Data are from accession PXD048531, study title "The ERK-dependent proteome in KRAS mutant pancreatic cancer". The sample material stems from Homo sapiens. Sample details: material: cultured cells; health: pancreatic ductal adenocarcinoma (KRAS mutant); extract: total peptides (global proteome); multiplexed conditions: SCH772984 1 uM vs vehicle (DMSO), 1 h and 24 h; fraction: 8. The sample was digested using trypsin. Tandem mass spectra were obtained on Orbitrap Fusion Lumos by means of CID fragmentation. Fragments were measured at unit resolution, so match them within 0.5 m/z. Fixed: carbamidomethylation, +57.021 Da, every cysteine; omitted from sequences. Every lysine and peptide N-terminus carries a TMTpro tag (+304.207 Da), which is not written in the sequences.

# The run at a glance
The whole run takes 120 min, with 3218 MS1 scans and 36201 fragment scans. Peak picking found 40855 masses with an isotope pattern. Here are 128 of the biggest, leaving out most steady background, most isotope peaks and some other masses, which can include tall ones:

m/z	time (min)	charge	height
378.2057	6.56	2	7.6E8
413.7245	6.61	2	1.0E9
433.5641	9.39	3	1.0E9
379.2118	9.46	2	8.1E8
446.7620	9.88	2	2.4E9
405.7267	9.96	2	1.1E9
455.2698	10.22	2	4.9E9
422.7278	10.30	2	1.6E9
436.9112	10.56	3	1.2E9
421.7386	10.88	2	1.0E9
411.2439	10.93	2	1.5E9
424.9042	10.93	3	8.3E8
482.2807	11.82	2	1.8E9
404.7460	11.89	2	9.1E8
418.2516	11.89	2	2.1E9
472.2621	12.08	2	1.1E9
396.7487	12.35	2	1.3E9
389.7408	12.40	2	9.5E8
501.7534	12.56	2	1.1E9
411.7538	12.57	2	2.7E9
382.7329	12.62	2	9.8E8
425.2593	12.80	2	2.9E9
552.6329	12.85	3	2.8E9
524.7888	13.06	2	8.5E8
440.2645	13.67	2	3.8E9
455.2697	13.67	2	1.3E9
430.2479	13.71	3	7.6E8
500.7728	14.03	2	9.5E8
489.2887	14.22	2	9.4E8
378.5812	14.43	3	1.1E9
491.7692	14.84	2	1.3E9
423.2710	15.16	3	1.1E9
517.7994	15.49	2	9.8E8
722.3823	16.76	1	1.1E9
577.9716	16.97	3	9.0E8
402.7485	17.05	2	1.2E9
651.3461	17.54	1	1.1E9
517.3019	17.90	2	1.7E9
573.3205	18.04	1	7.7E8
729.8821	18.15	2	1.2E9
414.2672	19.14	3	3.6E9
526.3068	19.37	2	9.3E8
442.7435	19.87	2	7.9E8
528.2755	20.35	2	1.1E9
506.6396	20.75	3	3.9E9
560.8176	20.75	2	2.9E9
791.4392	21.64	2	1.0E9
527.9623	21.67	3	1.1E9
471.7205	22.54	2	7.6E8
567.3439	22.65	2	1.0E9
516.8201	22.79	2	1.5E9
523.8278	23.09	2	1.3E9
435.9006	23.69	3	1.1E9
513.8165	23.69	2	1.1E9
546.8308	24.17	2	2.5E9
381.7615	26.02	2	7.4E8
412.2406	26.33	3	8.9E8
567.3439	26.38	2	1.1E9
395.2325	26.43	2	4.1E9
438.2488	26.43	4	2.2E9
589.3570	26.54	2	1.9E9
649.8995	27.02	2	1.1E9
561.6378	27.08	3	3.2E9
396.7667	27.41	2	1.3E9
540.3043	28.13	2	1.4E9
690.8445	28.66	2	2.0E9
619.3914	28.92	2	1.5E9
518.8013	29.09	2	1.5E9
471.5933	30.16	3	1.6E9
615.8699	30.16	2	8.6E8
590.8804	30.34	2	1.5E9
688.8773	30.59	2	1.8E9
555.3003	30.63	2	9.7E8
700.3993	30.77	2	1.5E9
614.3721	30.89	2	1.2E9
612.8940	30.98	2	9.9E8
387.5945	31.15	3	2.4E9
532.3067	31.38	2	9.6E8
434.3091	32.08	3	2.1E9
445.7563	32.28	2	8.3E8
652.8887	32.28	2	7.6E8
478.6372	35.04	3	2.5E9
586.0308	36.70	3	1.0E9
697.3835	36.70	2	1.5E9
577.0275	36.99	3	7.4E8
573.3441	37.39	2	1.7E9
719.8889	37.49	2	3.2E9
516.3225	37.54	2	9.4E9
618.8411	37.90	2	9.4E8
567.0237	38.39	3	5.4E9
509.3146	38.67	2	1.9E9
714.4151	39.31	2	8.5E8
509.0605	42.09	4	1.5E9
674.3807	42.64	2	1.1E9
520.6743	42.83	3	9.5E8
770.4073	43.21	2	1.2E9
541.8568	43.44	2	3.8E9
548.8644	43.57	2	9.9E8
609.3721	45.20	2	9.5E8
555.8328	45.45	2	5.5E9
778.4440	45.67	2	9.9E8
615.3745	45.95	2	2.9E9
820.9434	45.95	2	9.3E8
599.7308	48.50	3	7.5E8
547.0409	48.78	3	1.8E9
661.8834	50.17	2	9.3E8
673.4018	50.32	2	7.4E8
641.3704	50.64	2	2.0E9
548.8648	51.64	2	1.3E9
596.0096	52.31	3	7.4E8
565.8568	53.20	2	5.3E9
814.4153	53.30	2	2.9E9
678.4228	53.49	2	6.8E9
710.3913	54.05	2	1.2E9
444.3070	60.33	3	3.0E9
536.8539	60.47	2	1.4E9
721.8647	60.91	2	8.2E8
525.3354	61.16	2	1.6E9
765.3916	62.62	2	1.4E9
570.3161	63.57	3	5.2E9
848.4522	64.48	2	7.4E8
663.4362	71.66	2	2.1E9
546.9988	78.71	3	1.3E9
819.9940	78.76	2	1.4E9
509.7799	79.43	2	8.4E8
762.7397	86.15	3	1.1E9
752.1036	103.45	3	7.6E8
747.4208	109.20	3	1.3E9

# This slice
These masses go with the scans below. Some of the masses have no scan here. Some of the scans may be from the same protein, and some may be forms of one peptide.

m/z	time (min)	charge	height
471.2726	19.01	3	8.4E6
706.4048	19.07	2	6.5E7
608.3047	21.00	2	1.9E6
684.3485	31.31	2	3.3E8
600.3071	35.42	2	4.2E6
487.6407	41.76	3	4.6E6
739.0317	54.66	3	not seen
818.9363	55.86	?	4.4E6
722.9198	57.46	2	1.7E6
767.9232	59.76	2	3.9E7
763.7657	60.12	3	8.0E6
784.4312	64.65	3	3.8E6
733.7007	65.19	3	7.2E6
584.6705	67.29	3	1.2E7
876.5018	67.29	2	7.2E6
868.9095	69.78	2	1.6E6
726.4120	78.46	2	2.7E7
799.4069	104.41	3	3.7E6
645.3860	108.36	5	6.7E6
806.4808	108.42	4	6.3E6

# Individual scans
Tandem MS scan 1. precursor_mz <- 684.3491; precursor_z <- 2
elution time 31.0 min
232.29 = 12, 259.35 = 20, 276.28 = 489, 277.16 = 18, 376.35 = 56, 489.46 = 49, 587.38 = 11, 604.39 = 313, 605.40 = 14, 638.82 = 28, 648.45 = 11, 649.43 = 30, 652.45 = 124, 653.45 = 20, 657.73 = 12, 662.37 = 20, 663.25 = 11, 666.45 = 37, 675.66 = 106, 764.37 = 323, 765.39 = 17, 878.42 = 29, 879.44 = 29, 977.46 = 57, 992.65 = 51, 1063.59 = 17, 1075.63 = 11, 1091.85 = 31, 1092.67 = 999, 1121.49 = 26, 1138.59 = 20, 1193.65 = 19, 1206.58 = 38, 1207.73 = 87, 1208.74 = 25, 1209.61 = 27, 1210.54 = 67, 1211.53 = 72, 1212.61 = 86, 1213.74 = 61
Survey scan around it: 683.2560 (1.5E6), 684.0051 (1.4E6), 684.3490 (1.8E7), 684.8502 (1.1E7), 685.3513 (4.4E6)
Peak assignments:
259.35 y2-NH3
276.28 y2
376.35 b1
489.46 b2
604.39 y5
605.40 y5 M+1
649.43 b3
675.66 p-H2O(2+)
764.37 b4
765.39 b4 M+1
878.42 b5
879.44 y7
977.46 b6
992.65 y8
1075.63 b7-NH3
1092.67 b7
1193.65 b8
Candidates: {"ALCDNVDTR": "99%"}
From: Cysteine--tRNA ligase, cytoplasmic (CARS1, P49589)

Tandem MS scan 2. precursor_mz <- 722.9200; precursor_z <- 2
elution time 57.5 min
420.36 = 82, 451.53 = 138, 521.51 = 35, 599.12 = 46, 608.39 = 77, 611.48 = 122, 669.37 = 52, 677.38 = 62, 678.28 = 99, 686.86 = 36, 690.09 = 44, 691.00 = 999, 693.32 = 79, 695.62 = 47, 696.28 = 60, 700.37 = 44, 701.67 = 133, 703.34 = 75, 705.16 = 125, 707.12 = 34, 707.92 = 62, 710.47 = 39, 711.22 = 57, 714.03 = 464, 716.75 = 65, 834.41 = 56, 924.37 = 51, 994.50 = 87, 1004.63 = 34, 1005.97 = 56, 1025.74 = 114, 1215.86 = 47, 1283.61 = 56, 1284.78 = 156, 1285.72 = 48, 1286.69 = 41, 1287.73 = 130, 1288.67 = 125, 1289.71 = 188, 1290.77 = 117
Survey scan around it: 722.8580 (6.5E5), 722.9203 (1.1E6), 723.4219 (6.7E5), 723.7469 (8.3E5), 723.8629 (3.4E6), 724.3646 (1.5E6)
Peak assignments:
420.36 b1
451.53 y1
521.51 b2
608.39 b3
611.48 y2
714.03 p-H2O(2+)
994.50 b6
1025.74 y6
Candidates: {"DTSLLCK": "60%", "anything else": "40%"}
From: Discoidin, CUB and LCCL domain-containing protein 1 (DCBLD1, Q8N8Z6), if the peptide is right

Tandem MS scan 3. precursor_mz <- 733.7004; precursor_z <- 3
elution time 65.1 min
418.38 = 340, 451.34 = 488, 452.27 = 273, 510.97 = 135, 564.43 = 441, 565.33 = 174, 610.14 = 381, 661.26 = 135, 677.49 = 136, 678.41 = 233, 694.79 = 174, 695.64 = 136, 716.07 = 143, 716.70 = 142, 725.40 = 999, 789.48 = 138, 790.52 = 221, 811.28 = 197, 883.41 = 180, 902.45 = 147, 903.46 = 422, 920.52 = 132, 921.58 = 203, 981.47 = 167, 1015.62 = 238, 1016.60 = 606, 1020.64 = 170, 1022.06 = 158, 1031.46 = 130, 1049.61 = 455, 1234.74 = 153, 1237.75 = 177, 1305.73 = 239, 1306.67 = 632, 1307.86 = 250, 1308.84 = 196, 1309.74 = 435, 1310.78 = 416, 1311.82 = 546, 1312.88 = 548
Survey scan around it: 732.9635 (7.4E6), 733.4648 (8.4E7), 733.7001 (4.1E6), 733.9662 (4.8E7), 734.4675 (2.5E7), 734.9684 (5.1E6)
Peak assignments:
451.34 y1
510.97 y6(2+)
610.14 y8(2+)
678.41 b3-H2O
694.79 y10(2+)
716.70 b10(2+)
811.28 b4
883.41 y5
981.47 b6
1020.64 y6
Candidates: {"FDEN(+0.98)GLPTHDMEGK": "95%"}
From: Cysteine--tRNA ligase, cytoplasmic (CARS1, P49589)

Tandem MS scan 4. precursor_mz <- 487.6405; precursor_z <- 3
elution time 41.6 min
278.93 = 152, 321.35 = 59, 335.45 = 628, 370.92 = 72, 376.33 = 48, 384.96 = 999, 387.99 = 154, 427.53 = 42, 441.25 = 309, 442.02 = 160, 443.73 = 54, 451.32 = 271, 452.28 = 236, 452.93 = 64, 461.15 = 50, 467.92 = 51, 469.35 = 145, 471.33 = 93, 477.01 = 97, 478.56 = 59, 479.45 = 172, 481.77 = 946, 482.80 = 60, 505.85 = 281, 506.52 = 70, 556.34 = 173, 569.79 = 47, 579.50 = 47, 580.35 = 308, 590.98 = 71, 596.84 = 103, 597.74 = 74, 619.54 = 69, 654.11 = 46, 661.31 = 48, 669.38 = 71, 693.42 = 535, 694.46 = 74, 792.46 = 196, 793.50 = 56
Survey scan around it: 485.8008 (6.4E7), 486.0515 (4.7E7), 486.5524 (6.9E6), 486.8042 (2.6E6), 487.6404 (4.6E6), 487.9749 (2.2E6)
Peak assignments:
278.93 b2(2+)
335.45 b3(2+)
384.96 b4(2+)
387.99 y4-H2O(2+)
441.25 b5(2+)
451.32 y1
481.77 p-H2O(3+)
505.85 b6(2+)
556.34 b2
580.35 y2
669.38 b3
693.42 y3
694.46 y3 M+1
792.46 y4
793.50 y4 M+1
Candidates: {"NHLVLEK": "99%"}
From: Protein mono-ADP-ribosyltransferase PARP14 (PARP14, Q460N5)

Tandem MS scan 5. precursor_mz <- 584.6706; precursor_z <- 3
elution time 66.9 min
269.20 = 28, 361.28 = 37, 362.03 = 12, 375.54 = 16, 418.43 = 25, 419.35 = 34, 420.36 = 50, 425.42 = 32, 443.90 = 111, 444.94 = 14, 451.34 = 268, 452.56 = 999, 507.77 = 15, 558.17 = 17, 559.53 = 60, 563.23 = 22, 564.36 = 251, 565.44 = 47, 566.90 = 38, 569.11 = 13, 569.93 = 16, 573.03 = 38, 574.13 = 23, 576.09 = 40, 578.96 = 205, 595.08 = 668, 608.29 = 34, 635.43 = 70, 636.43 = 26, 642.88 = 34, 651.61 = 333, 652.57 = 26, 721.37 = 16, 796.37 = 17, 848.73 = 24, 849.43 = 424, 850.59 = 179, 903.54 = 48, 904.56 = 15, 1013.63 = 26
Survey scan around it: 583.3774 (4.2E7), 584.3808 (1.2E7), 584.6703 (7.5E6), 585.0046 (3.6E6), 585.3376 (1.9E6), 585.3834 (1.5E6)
Peak assignments:
425.42 b5(2+)
443.90 y6-NH3(2+)
451.34 y1
452.56 y6(2+)
564.36 y2
565.44 y2 M+1
573.03 y8(2+)
578.96 p-H2O(3+)
595.08 b9(2+)
608.29 b3
635.43 y3
636.43 y3 M+1
651.61 b10(2+)
721.37 b4
849.43 b5
850.59 b5 M+1
903.54 y6
904.56 y6 M+1
Candidates: {"GMDLQPGNALK": "99%"}
From: Leucine-rich repeat-containing protein 47 (LRRC47, Q8N1G4)

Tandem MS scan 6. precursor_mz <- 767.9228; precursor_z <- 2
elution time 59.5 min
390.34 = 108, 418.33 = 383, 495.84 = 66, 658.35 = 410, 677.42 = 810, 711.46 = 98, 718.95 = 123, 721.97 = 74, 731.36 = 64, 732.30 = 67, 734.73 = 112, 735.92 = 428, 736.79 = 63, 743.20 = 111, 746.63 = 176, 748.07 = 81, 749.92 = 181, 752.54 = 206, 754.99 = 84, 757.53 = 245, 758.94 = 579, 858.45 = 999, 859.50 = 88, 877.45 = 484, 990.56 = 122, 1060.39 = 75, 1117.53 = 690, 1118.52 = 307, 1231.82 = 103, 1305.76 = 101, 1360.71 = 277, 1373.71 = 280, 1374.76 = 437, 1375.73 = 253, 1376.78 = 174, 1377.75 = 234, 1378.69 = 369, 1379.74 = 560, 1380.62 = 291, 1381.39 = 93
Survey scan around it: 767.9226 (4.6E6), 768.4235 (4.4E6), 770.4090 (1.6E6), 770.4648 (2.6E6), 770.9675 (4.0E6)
Peak assignments:
390.34 a1
418.33 b1
658.35 y5
677.42 b4
731.36 b5-NH3
758.94 p-H2O(2+)
858.45 y7
859.50 y7 M+1
877.45 b6
990.56 b7
1060.39 y9
1117.53 y10
1231.82 b9
1360.71 b10
Candidates: {"LGSDAELQIER": "99%"}
From: Peptidyl-prolyl cis-trans isomerase FKBP9 (FKBP9, O95302)

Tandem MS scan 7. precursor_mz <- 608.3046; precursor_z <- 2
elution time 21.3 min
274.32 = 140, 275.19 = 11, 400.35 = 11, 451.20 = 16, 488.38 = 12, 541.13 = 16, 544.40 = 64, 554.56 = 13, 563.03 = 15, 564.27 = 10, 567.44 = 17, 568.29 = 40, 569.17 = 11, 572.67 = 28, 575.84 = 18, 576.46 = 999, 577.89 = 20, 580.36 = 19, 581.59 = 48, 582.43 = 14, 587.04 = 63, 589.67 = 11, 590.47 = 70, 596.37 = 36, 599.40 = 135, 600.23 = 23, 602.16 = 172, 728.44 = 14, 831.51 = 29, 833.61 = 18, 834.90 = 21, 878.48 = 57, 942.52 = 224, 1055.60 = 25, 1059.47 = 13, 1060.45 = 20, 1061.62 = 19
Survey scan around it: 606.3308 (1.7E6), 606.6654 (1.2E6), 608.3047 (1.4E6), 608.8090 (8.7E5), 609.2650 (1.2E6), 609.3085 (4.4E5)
Peak assignments:
274.32 y2
581.59 b2-H2O
582.43 b2-H2O M+1
942.52 b5
Candidates: {"M(+15.99)M(+15.99)EVDVR": "95%"}
From: Sphingosine-1-phosphate lyase 1 (SGPL1, O95470)

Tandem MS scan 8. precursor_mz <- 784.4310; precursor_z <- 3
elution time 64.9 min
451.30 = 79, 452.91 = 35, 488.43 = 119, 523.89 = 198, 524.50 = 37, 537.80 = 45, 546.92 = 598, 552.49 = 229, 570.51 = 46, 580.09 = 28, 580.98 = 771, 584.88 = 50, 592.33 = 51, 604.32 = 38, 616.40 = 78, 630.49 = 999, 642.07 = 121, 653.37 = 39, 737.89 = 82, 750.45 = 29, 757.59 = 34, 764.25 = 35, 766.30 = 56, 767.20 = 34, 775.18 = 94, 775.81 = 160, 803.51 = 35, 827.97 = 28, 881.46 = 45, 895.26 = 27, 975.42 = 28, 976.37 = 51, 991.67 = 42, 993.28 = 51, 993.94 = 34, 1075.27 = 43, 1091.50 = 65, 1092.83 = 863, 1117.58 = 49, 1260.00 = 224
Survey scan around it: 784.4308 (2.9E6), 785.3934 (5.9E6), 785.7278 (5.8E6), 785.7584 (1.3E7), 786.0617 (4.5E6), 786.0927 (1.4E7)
Peak assignments:
488.43 b7(2+)
523.89 b8(2+)
546.92 y9(2+)
552.49 b9(2+)
580.98 b10(2+)
630.49 b11(2+)
737.89 y4
1092.83 y9
1260.00 b11
Candidates: {"TSIVQAAAGGVPGGGSNN(+0.98)GK": "60%", "TSIVQAAAGGVPGGGSN(+0.98)NGK": "30%"}
The doubt is over which residue is modified.
From: PDZ and LIM domain protein 7 (PDLIM7, Q9NR12)

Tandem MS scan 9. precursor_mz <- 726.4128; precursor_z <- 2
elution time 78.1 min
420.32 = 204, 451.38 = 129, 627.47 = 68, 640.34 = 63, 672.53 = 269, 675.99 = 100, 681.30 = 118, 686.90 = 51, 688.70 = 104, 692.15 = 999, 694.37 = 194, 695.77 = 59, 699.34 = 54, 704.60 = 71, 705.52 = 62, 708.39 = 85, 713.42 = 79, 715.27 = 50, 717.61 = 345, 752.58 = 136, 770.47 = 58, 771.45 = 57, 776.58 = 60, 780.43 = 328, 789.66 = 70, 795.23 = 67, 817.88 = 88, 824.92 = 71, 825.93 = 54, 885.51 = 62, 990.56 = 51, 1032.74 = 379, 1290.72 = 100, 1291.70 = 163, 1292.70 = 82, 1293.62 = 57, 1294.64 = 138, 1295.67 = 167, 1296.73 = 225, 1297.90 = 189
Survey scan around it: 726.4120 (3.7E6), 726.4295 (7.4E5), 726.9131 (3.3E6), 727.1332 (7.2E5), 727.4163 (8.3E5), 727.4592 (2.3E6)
Peak assignments:
420.32 b1
672.53 y6
681.30 b3
717.61 p-H2O(2+)
752.58 a4
780.43 b4
885.51 y8
990.56 b6
1032.74 y9
Candidates: {"DFNVPLSISR": "99%"}
From: PDZ and LIM domain protein 7 (PDLIM7, Q9NR12)

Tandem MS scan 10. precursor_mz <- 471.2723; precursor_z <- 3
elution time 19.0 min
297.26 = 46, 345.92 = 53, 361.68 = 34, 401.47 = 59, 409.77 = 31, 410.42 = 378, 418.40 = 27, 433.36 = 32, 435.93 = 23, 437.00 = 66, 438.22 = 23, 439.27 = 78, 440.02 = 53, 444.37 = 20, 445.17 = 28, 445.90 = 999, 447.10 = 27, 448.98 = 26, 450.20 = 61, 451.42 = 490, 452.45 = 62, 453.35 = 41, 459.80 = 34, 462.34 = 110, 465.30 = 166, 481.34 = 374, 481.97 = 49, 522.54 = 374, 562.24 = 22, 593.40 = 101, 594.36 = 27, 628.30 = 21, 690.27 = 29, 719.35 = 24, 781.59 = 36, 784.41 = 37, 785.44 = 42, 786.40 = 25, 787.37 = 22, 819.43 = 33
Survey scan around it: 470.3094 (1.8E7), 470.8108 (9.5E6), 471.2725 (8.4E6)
Peak assignments:
410.42 b4(2+)
445.90 b5(2+)
451.42 y1
452.45 y1 M+1
465.30 p-H2O(3+)
481.34 b6(2+)
522.54 y2
562.24 b2
593.40 y3
594.36 y3 M+1
819.43 b4
Candidates: {"QEQEAAK": "99%"}
From: Cysteine--tRNA ligase, cytoplasmic (CARS1, P49589)

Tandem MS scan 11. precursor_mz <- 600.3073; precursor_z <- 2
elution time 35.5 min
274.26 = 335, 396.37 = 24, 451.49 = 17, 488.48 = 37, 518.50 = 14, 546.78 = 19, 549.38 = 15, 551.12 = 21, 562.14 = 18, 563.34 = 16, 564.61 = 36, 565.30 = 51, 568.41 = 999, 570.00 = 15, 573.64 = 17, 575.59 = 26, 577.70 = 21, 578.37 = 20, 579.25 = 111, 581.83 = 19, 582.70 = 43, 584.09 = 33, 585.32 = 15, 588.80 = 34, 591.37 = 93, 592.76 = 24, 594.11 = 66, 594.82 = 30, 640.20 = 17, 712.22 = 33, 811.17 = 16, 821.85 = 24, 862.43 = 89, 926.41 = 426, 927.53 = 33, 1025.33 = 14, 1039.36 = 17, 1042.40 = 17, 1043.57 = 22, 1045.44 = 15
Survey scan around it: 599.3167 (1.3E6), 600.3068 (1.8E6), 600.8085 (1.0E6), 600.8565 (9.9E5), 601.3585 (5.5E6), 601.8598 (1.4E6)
Peak assignments:
274.26 y2
488.48 y4
565.30 b2-H2O
591.37 p-H2O(2+)
712.22 b3
926.41 b5
927.53 b5 M+1
Candidates: {"M(+15.99)MEVDVR": "55%", "MM(+15.99)EVDVR": "35%"}
The doubt is over which residue is modified.
From: Sphingosine-1-phosphate lyase 1 (SGPL1, O95470)

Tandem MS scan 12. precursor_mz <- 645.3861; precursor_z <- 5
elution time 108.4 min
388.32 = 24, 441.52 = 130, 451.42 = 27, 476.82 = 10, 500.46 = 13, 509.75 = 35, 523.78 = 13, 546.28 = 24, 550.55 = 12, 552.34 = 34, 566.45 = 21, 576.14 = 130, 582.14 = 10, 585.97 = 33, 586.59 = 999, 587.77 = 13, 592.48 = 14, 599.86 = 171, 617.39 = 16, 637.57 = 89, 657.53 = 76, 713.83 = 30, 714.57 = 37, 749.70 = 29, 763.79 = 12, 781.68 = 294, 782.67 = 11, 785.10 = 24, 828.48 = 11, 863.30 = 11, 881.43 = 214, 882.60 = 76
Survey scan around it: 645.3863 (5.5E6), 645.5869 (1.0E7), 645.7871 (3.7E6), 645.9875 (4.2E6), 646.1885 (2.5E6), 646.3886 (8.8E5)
Peak assignments:
441.52 y5(2+)
451.42 y1
599.86 y11(3+)
637.57 y3
749.70 y8(2+)
781.68 b16(3+)
785.10 y9(2+)
881.43 y5
882.60 y5 M+1
Candidates: {"RPEAAQLLEDVQAALKPFSVK": "99%"}
From: Cysteine--tRNA ligase, cytoplasmic (CARS1, P49589)

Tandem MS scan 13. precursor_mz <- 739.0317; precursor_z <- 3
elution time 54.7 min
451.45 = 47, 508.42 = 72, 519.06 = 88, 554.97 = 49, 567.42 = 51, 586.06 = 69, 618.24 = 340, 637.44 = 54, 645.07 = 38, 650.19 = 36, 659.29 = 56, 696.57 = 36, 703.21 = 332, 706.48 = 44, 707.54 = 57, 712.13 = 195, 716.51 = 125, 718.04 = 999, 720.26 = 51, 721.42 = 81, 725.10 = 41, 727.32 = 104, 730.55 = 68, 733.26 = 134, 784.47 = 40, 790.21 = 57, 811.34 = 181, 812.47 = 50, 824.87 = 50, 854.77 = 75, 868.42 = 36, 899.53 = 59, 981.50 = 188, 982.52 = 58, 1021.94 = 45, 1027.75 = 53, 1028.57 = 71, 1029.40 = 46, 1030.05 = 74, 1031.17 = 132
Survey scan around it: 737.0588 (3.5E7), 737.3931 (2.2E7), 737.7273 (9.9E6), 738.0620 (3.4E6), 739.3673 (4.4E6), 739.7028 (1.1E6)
Compared with scan 3, the neutral mass is about 15.99 Da heavier. The peaks in common include scan 3's b4, b6, b10(2+) and y1. Moved by the same mass, divided by the ion's charge: that scan's y5 to 899.53, y6(2+) to 519.06, y8(2+) to 618.24, y10(2+) to 703.21.
Peak assignments:
451.45 y1
508.42 y2
519.06 y6(2+)
567.42 b2
618.24 y8(2+)
637.44 y3
703.21 y10(2+)
716.51 b10(2+)
733.26 p-H2O(3+)
784.47 y4
811.34 b4
812.47 b4 M+1
824.87 y12(2+)
868.42 b5
899.53 y5
981.50 b6
982.52 b6 M+1
Candidates: {"FDEN(+0.98)GLPTHDM(+15.99)EGK": "98%"}
From: Cysteine--tRNA ligase, cytoplasmic (CARS1, P49589)

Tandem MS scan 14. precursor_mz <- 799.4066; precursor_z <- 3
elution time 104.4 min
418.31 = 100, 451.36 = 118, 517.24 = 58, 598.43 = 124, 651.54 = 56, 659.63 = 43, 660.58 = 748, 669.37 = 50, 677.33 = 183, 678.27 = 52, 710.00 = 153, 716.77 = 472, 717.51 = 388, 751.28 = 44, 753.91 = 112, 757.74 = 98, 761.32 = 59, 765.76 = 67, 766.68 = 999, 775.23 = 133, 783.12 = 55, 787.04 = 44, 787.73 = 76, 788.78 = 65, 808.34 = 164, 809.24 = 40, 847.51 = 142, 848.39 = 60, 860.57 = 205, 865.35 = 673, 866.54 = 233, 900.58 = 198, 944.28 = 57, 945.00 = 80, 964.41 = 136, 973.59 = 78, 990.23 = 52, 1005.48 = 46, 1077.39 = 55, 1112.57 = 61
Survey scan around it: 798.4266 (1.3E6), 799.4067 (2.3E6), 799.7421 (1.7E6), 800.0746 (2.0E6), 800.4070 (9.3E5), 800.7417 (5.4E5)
Peak assignments:
418.31 y3
517.24 y4
651.54 b10-H2O(2+)
660.58 b10(2+)
677.33 y5
678.27 y5 M+1
716.77 b11(2+)
766.68 b12(2+)
808.34 y6
809.24 y6 M+1
860.57 b14(2+)
865.35 y7
866.54 y7 M+1
945.00 y17-H2O(2+)
964.41 y8
990.23 b16(2+)
1005.48 b7
1077.39 y9
Candidates: {"GQLITGMDQALVGMCVNER": "99%"}
From: Peptidyl-prolyl cis-trans isomerase FKBP9 (FKBP9, O95302)

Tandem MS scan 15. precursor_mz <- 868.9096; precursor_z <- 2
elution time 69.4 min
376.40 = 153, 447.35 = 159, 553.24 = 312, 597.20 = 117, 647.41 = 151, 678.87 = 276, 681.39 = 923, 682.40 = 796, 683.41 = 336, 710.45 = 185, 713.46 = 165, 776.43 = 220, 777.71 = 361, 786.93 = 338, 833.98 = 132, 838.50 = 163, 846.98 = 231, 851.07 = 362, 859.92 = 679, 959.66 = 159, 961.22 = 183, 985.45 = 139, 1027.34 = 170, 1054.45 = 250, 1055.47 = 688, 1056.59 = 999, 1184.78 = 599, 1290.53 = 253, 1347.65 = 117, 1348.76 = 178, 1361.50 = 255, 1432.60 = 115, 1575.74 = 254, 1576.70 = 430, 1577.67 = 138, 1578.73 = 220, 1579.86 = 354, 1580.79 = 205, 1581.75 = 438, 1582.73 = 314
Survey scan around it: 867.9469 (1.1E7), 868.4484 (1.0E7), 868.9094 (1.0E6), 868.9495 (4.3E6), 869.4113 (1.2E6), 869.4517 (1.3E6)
Peak assignments:
553.24 y5
681.39 y6
710.45 b3
838.50 b4
859.92 p-H2O(2+)
985.45 b5
1027.34 y9
1056.59 b6
1184.78 b7
Candidates: {"EYLQM(+15.99)AQN(+0.98)GSFQ": "95%"}
From: Cysteine--tRNA ligase, cytoplasmic (CARS1, P49589)

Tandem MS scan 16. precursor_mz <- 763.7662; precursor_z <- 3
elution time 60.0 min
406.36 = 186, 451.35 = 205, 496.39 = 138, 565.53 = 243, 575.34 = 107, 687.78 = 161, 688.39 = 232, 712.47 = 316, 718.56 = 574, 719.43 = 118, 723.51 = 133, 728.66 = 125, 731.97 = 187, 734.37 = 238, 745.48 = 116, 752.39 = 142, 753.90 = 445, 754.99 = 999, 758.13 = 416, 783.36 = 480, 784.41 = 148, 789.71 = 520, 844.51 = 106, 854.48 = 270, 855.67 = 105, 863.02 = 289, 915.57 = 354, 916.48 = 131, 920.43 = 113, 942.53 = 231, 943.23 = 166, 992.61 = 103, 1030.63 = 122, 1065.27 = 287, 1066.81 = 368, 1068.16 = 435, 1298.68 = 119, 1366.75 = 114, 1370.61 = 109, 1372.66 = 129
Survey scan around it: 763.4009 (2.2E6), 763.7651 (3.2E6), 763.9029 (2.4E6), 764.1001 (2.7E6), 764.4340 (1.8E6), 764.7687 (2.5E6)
Peak assignments:
406.36 b1
451.35 y1
496.39 y6(2+)
565.53 y2
575.34 y8(2+)
687.78 y10(2+)
712.47 y3
718.56 b11(2+)
723.51 y11(2+)
745.48 b4
753.90 b12(2+)
758.13 p-H2O(3+)
783.36 y4
784.41 y4 M+1
789.71 b13(2+)
844.51 b5
854.48 y5
855.67 y5 M+1
863.02 b14(2+)
915.57 b6
916.48 b6 M+1
920.43 b15(2+)
942.53 y15(2+)
1298.68 b10
Candidates: {"TPEIVAPQSAHAAFNK": "99%"}
From: Sphingosine-1-phosphate lyase 1 (SGPL1, O95470)

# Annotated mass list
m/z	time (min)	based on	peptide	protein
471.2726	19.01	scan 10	QEQEAAK	CARS1
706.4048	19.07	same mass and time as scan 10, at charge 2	QEQEAAK	CARS1
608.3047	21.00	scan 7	M(+15.99)M(+15.99)EVDVR	SGPL1
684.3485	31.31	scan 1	ALCDNVDTR	CARS1
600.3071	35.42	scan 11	M(+15.99)MEVDVR (site uncertain)	SGPL1
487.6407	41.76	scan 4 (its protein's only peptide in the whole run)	NHLVLEK	PARP14 (rests on one peptide)
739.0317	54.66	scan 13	FDEN(+0.98)GLPTHDM(+15.99)EGK	CARS1
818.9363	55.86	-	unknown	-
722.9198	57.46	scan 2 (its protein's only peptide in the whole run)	DTSLLCK (uncertain)	DCBLD1, if the peptide is right (rests on one peptide)
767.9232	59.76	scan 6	LGSDAELQIER	FKBP9
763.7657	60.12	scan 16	TPEIVAPQSAHAAFNK	SGPL1
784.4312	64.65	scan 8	TSIVQAAAGGVPGGGSNN(+0.98)GK (site uncertain)	PDLIM7
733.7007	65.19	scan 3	FDEN(+0.98)GLPTHDMEGK	CARS1
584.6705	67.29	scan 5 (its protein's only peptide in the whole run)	GMDLQPGNALK	LRRC47 (rests on one peptide)
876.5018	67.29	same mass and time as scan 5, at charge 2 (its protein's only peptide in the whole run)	GMDLQPGNALK	LRRC47 (rests on one peptide)
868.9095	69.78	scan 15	EYLQM(+15.99)AQN(+0.98)GSFQ	CARS1
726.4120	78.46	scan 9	DFNVPLSISR	PDLIM7
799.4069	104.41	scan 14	GQLITGMDQALVGMCVNER	FKBP9
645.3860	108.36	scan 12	RPEAAQLLEDVQAALKPFSVK	CARS1
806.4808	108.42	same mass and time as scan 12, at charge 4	RPEAAQLLEDVQAALKPFSVK	CARS1

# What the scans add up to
- Scans 1, 3, 10, 12, 13 and 15: 5 peptides of Cysteine--tRNA ligase, cytoplasmic (CARS1, P49589). These scans cover residues 119-139, 504-512, 673-679, 701-714 and 737-748 of its 748 residues.
- Scans 6 and 14: 2 peptides of Peptidyl-prolyl cis-trans isomerase FKBP9 (FKBP9, O95302). These scans cover residues 30-40 and 88-106 of its 570 residues.
- Scans 7, 11 and 16: 2 peptides of Sphingosine-1-phosphate lyase 1 (SGPL1, O95470). These scans cover residues 232-247 and 264-270 of its 568 residues.
- Scans 8 and 9: 2 peptides of PDZ and LIM domain protein 7 (PDLIM7, Q9NR12). These scans cover residues 23-32 and 259-278 of its 457 residues.